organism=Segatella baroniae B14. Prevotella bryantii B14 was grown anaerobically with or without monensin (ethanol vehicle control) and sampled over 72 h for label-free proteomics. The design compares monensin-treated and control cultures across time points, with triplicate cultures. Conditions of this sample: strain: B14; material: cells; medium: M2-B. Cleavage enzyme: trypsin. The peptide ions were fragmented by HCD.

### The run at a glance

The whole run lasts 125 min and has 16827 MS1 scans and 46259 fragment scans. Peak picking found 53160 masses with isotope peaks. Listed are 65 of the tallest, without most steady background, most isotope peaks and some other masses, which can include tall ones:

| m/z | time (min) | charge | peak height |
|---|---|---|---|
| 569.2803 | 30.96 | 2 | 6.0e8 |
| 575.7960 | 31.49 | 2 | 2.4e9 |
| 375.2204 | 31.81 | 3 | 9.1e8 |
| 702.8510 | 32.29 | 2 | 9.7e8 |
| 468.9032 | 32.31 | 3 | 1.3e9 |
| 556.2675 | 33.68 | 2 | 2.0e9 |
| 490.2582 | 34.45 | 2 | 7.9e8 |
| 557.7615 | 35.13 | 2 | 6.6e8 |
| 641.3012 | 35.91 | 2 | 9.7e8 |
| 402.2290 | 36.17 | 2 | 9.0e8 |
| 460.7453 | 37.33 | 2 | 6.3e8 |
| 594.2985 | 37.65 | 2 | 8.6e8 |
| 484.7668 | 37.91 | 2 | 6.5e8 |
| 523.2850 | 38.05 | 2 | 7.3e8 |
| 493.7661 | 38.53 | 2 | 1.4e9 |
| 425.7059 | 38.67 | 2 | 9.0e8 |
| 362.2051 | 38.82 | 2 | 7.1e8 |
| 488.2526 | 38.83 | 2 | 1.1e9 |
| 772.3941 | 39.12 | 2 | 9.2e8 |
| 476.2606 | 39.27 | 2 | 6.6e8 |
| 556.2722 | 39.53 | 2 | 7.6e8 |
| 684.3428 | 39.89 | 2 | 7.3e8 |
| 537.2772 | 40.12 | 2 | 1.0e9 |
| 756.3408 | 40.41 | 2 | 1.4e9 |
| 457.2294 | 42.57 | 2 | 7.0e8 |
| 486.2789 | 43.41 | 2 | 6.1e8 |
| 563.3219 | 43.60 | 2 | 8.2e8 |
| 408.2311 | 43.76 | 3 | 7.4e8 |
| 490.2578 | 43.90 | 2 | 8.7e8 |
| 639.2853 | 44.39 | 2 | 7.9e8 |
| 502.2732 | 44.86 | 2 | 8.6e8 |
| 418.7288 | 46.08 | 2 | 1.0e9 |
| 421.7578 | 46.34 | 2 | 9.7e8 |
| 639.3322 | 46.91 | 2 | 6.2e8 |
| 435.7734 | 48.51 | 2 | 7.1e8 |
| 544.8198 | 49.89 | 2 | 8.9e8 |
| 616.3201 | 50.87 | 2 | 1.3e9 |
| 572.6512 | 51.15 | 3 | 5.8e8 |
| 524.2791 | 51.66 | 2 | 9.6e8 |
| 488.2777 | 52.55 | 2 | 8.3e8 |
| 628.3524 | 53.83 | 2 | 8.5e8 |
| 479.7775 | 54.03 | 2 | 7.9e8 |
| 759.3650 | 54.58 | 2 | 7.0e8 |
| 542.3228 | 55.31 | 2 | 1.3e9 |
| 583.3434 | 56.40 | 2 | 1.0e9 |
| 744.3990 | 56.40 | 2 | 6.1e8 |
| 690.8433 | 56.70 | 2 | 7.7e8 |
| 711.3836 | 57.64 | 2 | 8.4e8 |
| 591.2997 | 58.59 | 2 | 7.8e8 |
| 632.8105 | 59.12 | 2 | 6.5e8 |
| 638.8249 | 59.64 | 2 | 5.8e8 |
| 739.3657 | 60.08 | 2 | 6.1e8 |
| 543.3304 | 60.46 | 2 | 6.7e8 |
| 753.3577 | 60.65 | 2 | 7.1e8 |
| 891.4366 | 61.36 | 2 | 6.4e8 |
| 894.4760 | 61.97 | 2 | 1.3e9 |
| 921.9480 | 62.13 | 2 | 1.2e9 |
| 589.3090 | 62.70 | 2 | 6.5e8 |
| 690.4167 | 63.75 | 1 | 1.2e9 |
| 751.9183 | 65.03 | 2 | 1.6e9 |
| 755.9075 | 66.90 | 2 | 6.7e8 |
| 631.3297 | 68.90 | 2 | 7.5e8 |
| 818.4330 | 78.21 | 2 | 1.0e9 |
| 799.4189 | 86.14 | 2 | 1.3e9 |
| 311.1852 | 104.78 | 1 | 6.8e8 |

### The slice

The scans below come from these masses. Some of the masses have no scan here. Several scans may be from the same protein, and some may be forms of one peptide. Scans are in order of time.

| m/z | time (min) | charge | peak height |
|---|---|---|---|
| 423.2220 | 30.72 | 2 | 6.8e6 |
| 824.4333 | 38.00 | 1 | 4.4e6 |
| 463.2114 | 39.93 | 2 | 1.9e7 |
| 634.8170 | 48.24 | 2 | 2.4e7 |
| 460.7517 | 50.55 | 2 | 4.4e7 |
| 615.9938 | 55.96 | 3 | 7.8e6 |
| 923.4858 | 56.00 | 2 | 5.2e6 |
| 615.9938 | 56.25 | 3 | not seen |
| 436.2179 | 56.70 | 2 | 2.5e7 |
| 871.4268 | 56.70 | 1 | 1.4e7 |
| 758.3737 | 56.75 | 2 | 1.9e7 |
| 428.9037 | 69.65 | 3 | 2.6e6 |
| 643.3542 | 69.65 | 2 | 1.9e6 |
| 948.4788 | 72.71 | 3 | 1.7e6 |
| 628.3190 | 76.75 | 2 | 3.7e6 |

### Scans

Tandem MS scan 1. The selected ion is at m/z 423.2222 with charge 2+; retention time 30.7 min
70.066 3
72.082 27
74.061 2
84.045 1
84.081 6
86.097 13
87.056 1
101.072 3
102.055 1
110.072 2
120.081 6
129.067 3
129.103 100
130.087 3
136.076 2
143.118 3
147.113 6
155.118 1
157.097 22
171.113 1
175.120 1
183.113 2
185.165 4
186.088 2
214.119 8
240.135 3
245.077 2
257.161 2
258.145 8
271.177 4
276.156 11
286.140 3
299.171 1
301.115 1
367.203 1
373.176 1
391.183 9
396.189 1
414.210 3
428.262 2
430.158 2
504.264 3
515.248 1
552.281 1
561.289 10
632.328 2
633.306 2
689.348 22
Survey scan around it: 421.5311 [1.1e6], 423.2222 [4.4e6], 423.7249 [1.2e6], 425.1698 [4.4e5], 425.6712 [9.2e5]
Call: GVGAGIDEK
Match probability: 0.99
Marked peaks: y1 (147.113), y2 (276.156), y3 (391.183), y4 (504.264), y5 (561.289), y6 (632.328), y7 (689.348), b2 (157.097), b3 (214.119), y1-NH3 (130.087), y2-H2O (258.145), y3-H2O (373.176), b7-H2O (552.281), a2 (129.103), internal GA-CO (101.072), internal GA (129.067), internal GI-CO (143.118), internal GI (171.113), internal GAG (186.088), internal DE (245.077), internal GID (286.140), internal GAGI (299.171), imm V (72.082), imm E-H2O (84.045), imm K-NH3 (84.081), imm L/I (86.097), imm E (102.055)

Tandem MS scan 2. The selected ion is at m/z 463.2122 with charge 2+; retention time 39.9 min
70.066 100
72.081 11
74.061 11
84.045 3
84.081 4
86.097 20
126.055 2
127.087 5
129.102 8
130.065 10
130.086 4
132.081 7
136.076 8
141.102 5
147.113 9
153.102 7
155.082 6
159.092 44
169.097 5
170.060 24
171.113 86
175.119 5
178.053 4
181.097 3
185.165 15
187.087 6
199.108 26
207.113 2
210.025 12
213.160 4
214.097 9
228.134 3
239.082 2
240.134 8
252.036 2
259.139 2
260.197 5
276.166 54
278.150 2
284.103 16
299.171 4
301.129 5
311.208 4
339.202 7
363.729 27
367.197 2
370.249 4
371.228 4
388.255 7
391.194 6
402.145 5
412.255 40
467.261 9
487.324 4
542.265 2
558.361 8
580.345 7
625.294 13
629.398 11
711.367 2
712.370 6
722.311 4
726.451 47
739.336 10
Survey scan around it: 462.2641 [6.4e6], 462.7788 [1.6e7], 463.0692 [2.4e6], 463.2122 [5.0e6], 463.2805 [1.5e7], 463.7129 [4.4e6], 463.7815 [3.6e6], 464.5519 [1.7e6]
Call: WNYADTR
Match probability: 0.99
Marked peaks: y1 (175.119), y2 (276.166), y3 (391.194), y5 (625.294), y6 (739.336), b2 (301.129), y2-NH3 (259.139), y6-NH3 (722.311), b2-NH3 (284.103), imm T (74.061), imm Y (136.076), imm W (159.092)

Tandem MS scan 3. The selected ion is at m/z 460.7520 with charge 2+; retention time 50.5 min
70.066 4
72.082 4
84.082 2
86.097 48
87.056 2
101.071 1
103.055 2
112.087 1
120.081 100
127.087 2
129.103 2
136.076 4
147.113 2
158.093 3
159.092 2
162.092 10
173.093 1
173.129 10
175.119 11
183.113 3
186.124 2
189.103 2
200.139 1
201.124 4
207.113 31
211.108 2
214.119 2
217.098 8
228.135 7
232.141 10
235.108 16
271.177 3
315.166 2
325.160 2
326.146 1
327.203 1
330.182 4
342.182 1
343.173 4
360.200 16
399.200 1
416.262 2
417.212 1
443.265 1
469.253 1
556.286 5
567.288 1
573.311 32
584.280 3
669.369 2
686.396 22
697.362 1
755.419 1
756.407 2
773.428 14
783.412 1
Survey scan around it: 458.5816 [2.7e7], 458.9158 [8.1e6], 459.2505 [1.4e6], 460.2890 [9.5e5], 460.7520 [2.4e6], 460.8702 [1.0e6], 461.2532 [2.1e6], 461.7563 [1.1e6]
Call: FSLNVQGR
Match probability: 0.99
Marked peaks: y1 (175.119), y2 (232.141), y3 (360.200), y5 (573.311), y6 (686.396), y7 (773.428), b2 (235.108), y1-NH3 (158.093), y3-NH3 (343.173), y5-NH3 (556.286), y6-NH3 (669.369), y7-H2O (755.419), y7-NH3 (756.407), b2-H2O (217.098), b3-H2O (330.182), a2 (207.113), internal SL-CO (173.129), internal SL-H2O (183.113), internal NV-CO (186.124), internal LN-CO (200.139), internal SL (201.124), internal NV (214.119), internal LN (228.135), internal SLN (315.166), internal LNV (327.203), internal NVQG (399.200), imm V (72.082), imm L/I (86.097), imm N (87.056), imm Q (101.071), imm R-NH3 (112.087), imm F (120.081)

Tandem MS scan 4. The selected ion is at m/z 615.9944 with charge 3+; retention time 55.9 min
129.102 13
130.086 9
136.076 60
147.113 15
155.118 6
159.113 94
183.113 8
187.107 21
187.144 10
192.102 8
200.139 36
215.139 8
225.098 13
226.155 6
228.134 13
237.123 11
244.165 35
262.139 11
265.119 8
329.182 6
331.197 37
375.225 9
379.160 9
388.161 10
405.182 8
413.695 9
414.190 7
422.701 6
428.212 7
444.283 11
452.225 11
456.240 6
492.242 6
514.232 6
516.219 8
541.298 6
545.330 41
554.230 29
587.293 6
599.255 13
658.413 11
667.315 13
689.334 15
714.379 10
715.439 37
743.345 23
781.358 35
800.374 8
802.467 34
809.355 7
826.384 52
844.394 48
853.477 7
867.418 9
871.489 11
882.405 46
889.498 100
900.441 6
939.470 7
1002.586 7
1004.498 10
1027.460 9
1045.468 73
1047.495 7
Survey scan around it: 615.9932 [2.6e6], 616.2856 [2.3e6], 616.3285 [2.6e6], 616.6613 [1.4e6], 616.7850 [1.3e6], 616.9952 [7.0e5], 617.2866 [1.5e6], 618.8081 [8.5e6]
Call: NLSHYQTISSGITLSPK
Match probability: 0.99
Marked peaks: y1 (147.113), y2 (244.165), y3 (331.197), y4 (444.283), y5 (545.330), y6 (658.413), y7 (715.439), y8 (802.467), y9 (889.498), y10 (1002.586), b2 (228.134), b4 (452.225), b6 (743.345), b7 (844.394), b7²⁺ (422.701), y1-H2O (129.102), y1-NH3 (130.086), y2-H2O (226.155), y9-H2O (871.489), b7-H2O (826.384), b7-H2O²⁺ (413.695), b7-NH3²⁺ (414.190), b8-H2O (939.470), a2 (200.139), internal TI-CO (187.144), internal TI (215.139), internal SH (225.098), internal SHY (388.161), internal SHYQ (516.219), imm Y (136.076)

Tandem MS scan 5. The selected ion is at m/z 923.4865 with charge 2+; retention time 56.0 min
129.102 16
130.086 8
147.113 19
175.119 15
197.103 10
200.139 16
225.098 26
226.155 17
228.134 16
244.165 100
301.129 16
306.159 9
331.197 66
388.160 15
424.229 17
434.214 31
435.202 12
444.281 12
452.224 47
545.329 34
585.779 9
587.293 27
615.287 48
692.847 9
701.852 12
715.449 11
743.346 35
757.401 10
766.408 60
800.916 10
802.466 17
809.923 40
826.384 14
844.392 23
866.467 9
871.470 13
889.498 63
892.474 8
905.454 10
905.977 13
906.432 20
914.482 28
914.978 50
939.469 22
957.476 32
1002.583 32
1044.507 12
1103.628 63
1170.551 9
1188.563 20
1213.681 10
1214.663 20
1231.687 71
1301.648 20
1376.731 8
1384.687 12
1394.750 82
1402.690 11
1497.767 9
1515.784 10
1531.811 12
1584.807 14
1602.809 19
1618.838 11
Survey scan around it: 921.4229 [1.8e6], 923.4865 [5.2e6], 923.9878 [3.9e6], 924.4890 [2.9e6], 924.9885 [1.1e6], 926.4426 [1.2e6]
Same neutral mass as scan 4, in a different charge state and at about the same time. Shared peaks include that scan's y1, y2, y3, y4, y5, y8, y9 and y10.
Call: NLSHYQTISSGITLSPK
Match probability: 0.99
Marked peaks: y1 (147.113), y2 (244.165), y3 (331.197), y4 (444.281), y5 (545.329), y8 (802.466), y9 (889.498), y10 (1002.583), y11 (1103.628), y12 (1231.687), y13 (1394.750), y14 (1531.811), y14²⁺ (766.408), y15 (1618.838), y15²⁺ (809.923), y16²⁺ (866.467), b2 (228.134), b4 (452.224), b5 (615.287), b6 (743.346), b7 (844.392), b8 (957.476), b9 (1044.507), b11 (1188.563), b12 (1301.648), b13 (1402.690), b13²⁺ (701.852), b14 (1515.784), b15 (1602.809), y1-H2O (129.102), y1-NH3 (130.086), y2-H2O (226.155), y12-H2O (1213.681), y12-NH3 (1214.663), y13-H2O (1376.731), y14-H2O²⁺ (757.401), y15-H2O²⁺ (800.916), b4-H2O (434.214), b4-NH3 (435.202), b7-H2O (826.384), b8-H2O (939.469), b11-H2O (1170.551), b11-H2O²⁺ (585.779), b13-H2O (1384.687), b13-H2O²⁺ (692.847), b14-H2O (1497.767), b15-H2O (1584.807), a2 (200.139), a4 (424.229), a5 (587.293), p-H2O²⁺ (914.482), p-NH3²⁺ (914.978), internal SH-CO (197.103), internal SH (225.098), internal HY (301.129), internal SHY (388.160)

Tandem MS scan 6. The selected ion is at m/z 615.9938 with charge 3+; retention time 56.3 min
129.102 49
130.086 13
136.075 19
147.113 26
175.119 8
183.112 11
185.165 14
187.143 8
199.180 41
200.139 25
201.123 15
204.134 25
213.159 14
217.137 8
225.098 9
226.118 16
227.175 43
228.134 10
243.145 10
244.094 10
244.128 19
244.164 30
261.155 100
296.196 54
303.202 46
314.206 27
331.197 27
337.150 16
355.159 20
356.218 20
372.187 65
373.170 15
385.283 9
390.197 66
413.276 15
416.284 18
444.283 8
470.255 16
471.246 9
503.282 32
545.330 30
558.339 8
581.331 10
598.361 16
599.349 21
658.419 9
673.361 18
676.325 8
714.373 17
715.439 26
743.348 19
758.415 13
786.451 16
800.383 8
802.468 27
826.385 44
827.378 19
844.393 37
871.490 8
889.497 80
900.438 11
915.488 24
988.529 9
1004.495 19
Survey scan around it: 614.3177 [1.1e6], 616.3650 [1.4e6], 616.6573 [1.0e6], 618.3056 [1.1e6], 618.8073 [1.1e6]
The same neutral mass as scan 5, at another charge and at about the same time. Recurring here: that scan's b7, y1, y2, y3, y4, y5, y8 and y9.
Call: NLSHYQTISSGITLSPK
Match probability: 0.99
Marked peaks: y1 (147.113), y2 (244.164), y3 (331.197), y4 (444.283), y5 (545.330), y6 (658.419), y7 (715.439), y8 (802.468), y9 (889.497), b2 (228.134), b6 (743.348), b7 (844.393), y1-H2O (129.102), y1-NH3 (130.086), y9-H2O (871.490), b7-H2O (826.385), b7-NH3 (827.378), a2 (200.139), imm Y (136.075)
Likely also present: GTGVEIDVIGNR, 2+, precursor 615.33. Ions: y1 (175.119), y5 (558.339), y6 (673.361), y7 (786.451), y8 (915.488)

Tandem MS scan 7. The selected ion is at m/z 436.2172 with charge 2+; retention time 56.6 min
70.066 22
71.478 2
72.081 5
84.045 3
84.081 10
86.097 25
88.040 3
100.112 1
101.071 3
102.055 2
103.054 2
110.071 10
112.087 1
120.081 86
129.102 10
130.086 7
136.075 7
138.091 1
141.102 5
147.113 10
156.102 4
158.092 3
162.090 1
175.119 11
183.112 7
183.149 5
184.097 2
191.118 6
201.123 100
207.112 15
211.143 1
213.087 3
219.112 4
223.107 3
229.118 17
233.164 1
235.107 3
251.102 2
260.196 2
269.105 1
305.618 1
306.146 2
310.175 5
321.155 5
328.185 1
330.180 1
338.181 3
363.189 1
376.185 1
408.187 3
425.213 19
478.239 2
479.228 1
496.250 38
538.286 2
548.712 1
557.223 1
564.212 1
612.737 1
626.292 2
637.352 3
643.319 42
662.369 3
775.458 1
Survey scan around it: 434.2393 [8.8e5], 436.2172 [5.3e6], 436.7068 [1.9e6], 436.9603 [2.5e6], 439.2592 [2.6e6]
Call: DLFASYR
Match probability: 0.99
Marked peaks: y1 (175.119), y2 (338.181), y3 (425.213), y4 (496.250), y5 (643.319), b2 (229.118), b3 (376.185), y1-NH3 (158.092), y2-NH3 (321.155), y3-NH3 (408.187), y4-H2O (478.239), y4-NH3 (479.228), y5-NH3 (626.292), a1 (88.040), a2 (201.123), internal FA-CO (191.118), internal FA (219.112), internal SY-CO (223.107), internal SY (251.102), internal FAS (306.146), imm L/I (86.097), imm R-NH3 (112.087), imm F (120.081), imm Y (136.075)

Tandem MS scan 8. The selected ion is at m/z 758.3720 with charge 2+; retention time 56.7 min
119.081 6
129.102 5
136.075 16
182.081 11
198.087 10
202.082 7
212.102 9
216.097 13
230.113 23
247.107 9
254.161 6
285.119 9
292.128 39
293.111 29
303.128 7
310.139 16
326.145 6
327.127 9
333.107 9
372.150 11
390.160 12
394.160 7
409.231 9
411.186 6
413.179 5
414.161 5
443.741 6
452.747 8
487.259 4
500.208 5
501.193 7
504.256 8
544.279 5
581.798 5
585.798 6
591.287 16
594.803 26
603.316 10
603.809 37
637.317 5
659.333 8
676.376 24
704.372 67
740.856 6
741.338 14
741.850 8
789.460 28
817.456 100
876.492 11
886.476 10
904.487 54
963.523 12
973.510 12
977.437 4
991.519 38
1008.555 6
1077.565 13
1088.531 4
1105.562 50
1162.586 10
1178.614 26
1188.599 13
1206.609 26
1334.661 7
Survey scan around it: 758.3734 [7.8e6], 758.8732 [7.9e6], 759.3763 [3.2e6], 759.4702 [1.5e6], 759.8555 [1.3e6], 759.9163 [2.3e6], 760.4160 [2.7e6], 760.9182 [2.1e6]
Call: RPSYSILSSNTQY
Match probability: 0.99
Marked peaks: y1 (182.081), y2 (310.139), y3 (411.186), b2 (254.161), b4 (504.256), b5 (591.287), b6 (704.372), b7 (817.456), b7²⁺ (409.231), b8 (904.487), b8²⁺ (452.747), b9 (991.519), b10 (1105.562), b11 (1206.609), b11²⁺ (603.809), b12 (1334.661), y2-H2O (292.128), y2-NH3 (293.111), y3-NH3 (394.160), b8-H2O (886.476), b8-H2O²⁺ (443.741), b9-H2O (973.510), b9-H2O²⁺ (487.259), b10-NH3 (1088.531), b10-H2O²⁺ (544.279), b11-H2O (1188.599), b11-H2O²⁺ (594.803), a6 (676.376), a7 (789.460), a8 (876.492), a9 (963.523), a10 (1077.565), a11 (1178.614), internal NT-H2O (198.087), internal SN (202.082), internal TQ-H2O (212.102), internal NT (216.097), internal TQ (230.113), internal SNT-H2O (285.119), internal SNT (303.128), internal SSNT (390.160), imm Y (136.075)

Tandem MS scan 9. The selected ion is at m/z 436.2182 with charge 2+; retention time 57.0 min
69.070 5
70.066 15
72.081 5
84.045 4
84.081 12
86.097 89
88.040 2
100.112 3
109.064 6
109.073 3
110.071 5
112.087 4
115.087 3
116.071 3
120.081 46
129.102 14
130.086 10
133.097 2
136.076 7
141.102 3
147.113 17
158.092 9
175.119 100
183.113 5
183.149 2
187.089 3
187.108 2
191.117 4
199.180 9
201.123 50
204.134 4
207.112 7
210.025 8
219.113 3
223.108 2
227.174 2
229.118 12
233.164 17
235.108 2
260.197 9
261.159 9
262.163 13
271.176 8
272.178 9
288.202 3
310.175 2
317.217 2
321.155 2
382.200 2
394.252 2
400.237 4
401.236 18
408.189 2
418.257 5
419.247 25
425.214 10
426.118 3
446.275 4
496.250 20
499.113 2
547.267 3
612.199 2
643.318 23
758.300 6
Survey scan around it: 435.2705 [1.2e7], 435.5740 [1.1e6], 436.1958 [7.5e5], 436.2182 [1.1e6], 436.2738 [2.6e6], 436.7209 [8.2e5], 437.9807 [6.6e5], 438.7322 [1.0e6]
The same precursor as scan 7 and at about the same time. Recurring here: that scan's b2, y1, y3, y4 and y5.
Call: DLFASYR
Match probability: 0.95
Marked peaks: y1 (175.119), y3 (425.214), y4 (496.250), y5 (643.318), b2 (229.118), y1-NH3 (158.092), y2-NH3 (321.155), y3-NH3 (408.189), a1 (88.040), a2 (201.123), internal FA-CO (191.117), internal FA (219.113), internal LF-CO (233.164), internal LF (261.159), imm L/I (86.097), imm R-NH3 (112.087), imm F (120.081), imm Y (136.076)

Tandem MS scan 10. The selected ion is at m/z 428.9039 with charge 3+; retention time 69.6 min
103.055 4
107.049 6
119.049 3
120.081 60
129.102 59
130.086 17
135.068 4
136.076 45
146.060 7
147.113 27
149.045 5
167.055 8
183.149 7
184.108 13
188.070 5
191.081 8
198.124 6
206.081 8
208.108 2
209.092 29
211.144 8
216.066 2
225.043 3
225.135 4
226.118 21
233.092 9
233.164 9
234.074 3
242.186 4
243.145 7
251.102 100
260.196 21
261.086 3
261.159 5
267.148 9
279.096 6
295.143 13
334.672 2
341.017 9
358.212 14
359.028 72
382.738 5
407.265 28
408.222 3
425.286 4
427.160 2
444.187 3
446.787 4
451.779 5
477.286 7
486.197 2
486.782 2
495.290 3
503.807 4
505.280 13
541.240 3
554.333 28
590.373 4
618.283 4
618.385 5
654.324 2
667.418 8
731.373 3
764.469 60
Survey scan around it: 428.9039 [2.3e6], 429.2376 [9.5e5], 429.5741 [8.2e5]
Call: DYNKPLFFLK
Match probability: 0.99
Marked peaks: y1 (147.113), y2 (260.196), y3 (407.265), y4 (554.333), y5 (667.418), y6 (764.469), y6²⁺ (382.738), y7²⁺ (446.787), y8²⁺ (503.807), b2 (279.096), b5 (618.283), b6 (731.373), y1-H2O (129.102), y1-NH3 (130.086), y2-H2O (242.186), y8-NH3²⁺ (495.290), b2-H2O (261.086), a2 (251.102), internal PL-CO (183.149), internal PL (211.144), internal LF-CO (233.164), internal NK (243.145), internal LF (261.159), internal FF-CO (267.148), internal FF (295.143), internal PLF (358.212), internal PLFF (505.280), imm F (120.081), imm Y (136.076)

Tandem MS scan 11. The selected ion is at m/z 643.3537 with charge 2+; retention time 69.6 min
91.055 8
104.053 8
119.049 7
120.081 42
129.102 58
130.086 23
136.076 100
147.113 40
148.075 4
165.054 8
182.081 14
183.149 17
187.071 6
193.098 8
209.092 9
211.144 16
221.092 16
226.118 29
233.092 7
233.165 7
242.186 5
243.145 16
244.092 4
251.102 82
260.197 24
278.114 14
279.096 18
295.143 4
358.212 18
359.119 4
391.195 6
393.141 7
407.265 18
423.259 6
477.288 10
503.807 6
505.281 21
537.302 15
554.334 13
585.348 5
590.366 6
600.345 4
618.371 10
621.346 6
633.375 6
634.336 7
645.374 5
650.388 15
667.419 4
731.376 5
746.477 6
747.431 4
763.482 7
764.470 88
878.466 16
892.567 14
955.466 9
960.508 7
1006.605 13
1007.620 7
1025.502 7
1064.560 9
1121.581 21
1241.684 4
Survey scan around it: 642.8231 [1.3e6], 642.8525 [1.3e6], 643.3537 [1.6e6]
Call: DYNKPLFFLK via the M+1 peak
Match probability: 0.99
Marked peaks: y1 (147.113), y2 (260.197), y3 (407.265), y4 (554.334), y5 (667.419), y6 (764.470), y7 (892.567), y8 (1006.605), y8²⁺ (503.807), b2 (279.096), b3 (393.141), b6 (731.376), b8 (1025.502), y1-H2O (129.102), y1-NH3 (130.086), y2-H2O (242.186), y4-NH3 (537.302), y5-NH3 (650.388), a2 (251.102), p-NH3²⁺ (634.336), internal PL-CO (183.149), internal PL (211.144), internal NK (243.145), internal YN (278.114), internal FF (295.143), internal PLF (358.212), internal PLFF (505.281), imm F (120.081), imm Y (136.076)

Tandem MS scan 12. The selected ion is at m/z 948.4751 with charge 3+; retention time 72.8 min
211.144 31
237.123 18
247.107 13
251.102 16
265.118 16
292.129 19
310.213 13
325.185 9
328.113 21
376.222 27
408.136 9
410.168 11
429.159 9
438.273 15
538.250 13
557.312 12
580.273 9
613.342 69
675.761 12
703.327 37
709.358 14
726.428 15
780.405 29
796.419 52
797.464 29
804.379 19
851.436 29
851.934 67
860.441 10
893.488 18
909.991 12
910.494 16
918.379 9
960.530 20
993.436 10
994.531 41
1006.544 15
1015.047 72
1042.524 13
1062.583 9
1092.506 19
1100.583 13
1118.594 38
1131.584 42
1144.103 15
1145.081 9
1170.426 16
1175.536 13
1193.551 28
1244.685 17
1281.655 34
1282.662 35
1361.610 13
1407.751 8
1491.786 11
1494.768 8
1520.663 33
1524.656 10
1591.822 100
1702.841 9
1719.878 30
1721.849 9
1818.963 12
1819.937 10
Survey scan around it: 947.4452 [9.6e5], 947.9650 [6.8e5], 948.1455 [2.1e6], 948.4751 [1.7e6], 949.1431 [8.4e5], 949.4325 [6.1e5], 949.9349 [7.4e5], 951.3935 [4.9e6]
Call: YTYQSGNPLVQPSYLHTIAANVSYR via the M+1 peak
Match probability: 0.95
Marked peaks: y6 (709.358), y7 (780.405), y8 (893.488), y9 (994.531), y10 (1131.584), y11 (1244.685), y12 (1407.751), y13 (1494.768), y14 (1591.822), y14²⁺ (796.419), y15 (1719.878), y15²⁺ (860.441), y16 (1818.963), y16²⁺ (909.991), y18²⁺ (1015.047), y20²⁺ (1100.583), y21²⁺ (1144.103), b2 (265.118), y15-NH3 (1702.841), y15-H2O²⁺ (851.436), y15-NH3²⁺ (851.934), y18-NH3²⁺ (1006.544), b2-H2O (247.107), b3-H2O (410.168), a2 (237.123), internal PL (211.144), internal SY (251.102), internal YQ (292.129), internal PLV (310.213), internal NPL (325.185), internal PLVQ (438.273), y16²⁺ isotope (910.494)

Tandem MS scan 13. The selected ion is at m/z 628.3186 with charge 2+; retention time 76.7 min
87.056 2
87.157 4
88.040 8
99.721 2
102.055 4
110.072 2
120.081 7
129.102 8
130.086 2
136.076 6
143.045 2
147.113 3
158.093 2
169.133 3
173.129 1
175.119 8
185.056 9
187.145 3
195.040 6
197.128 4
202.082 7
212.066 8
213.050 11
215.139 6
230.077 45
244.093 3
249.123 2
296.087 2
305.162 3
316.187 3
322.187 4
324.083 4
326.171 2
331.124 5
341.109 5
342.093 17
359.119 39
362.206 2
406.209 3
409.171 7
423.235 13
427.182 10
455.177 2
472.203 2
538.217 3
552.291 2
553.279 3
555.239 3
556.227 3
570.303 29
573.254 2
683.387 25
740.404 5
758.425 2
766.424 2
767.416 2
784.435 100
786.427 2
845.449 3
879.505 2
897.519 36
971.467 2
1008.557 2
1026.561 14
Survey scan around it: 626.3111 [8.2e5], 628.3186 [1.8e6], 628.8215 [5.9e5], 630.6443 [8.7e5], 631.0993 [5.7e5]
Call: DNEITLFTFR
Match probability: 0.99
Marked peaks: y1 (175.119), y2 (322.187), y3 (423.235), y4 (570.303), y5 (683.387), y6 (784.435), y7 (897.519), y8 (1026.561), b2 (230.077), b3 (359.119), b4 (472.203), b5 (573.254), y1-NH3 (158.093), y2-NH3 (305.162), y3-NH3 (406.209), y4-H2O (552.291), y4-NH3 (553.279), y6-H2O (766.424), y7-H2O (879.505), y8-H2O (1008.557), b2-H2O (212.066), b2-NH3 (213.050), b3-H2O (341.109), b3-NH3 (342.093), b4-NH3 (455.177), b5-H2O (555.239), b5-NH3 (556.227), a1 (88.040), a2 (202.082), a3 (331.124), internal IT-CO (187.145), internal IT-H2O (197.128), internal IT (215.139), internal NE (244.093), internal FT (249.123), internal TLF (362.206), imm N (87.056), imm E (102.055), imm F (120.081)

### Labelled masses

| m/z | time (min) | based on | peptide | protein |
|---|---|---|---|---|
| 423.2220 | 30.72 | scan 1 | GVGAGIDEK | Outer membrane protein beta-barrel domain-containing protein (D8E0H5) |
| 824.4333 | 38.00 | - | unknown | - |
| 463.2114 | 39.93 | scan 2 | WNYADTR | Outer membrane protein beta-barrel domain-containing protein (D8E0H5) |
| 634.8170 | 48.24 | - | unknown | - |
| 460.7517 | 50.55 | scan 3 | FSLNVQGR | Outer membrane protein beta-barrel domain-containing protein (D8E0H5) |
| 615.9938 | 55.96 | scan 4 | NLSHYQTISSGITLSPK | Outer membrane protein beta-barrel domain-containing protein (D8E0H5) |
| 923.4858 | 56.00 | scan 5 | NLSHYQTISSGITLSPK | Outer membrane protein beta-barrel domain-containing protein (D8E0H5) |
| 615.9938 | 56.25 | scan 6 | NLSHYQTISSGITLSPK | Outer membrane protein beta-barrel domain-containing protein (D8E0H5) |
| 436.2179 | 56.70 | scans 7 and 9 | DLFASYR | Outer membrane protein beta-barrel domain-containing protein (D8E0H5) |
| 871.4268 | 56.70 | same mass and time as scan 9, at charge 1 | DLFASYR | Outer membrane protein beta-barrel domain-containing protein (D8E0H5) |
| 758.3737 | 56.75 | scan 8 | RPSYSILSSNTQY | Outer membrane protein beta-barrel domain-containing protein (D8E0H5) |
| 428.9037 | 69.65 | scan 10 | DYNKPLFFLK | Outer membrane protein beta-barrel domain-containing protein (D8E0H5) |
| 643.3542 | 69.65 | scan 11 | DYNKPLFFLK via the M+1 peak | Outer membrane protein beta-barrel domain-containing protein (D8E0H5) |
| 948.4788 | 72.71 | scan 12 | YTYQSGNPLVQPSYLHTIAANVSYR via the M+1 peak | Outer membrane protein beta-barrel domain-containing protein (D8E0H5) |
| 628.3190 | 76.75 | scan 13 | DNEITLFTFR | Outer membrane protein beta-barrel domain-containing protein (D8E0H5) |

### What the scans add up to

- Scans 1, 2, 3, 4, 5, 6, 7, 8, 9, 10, 11, 12 and 13: 9 peptides of Outer membrane protein beta-barrel domain-containing protein (PBR_0800, D8E0H5, Segatella baroniae). These scans cover residues 530-542, 546-570, 595-621, 644-653, 702-716, 731-737 and 756-764 of its 767 residues.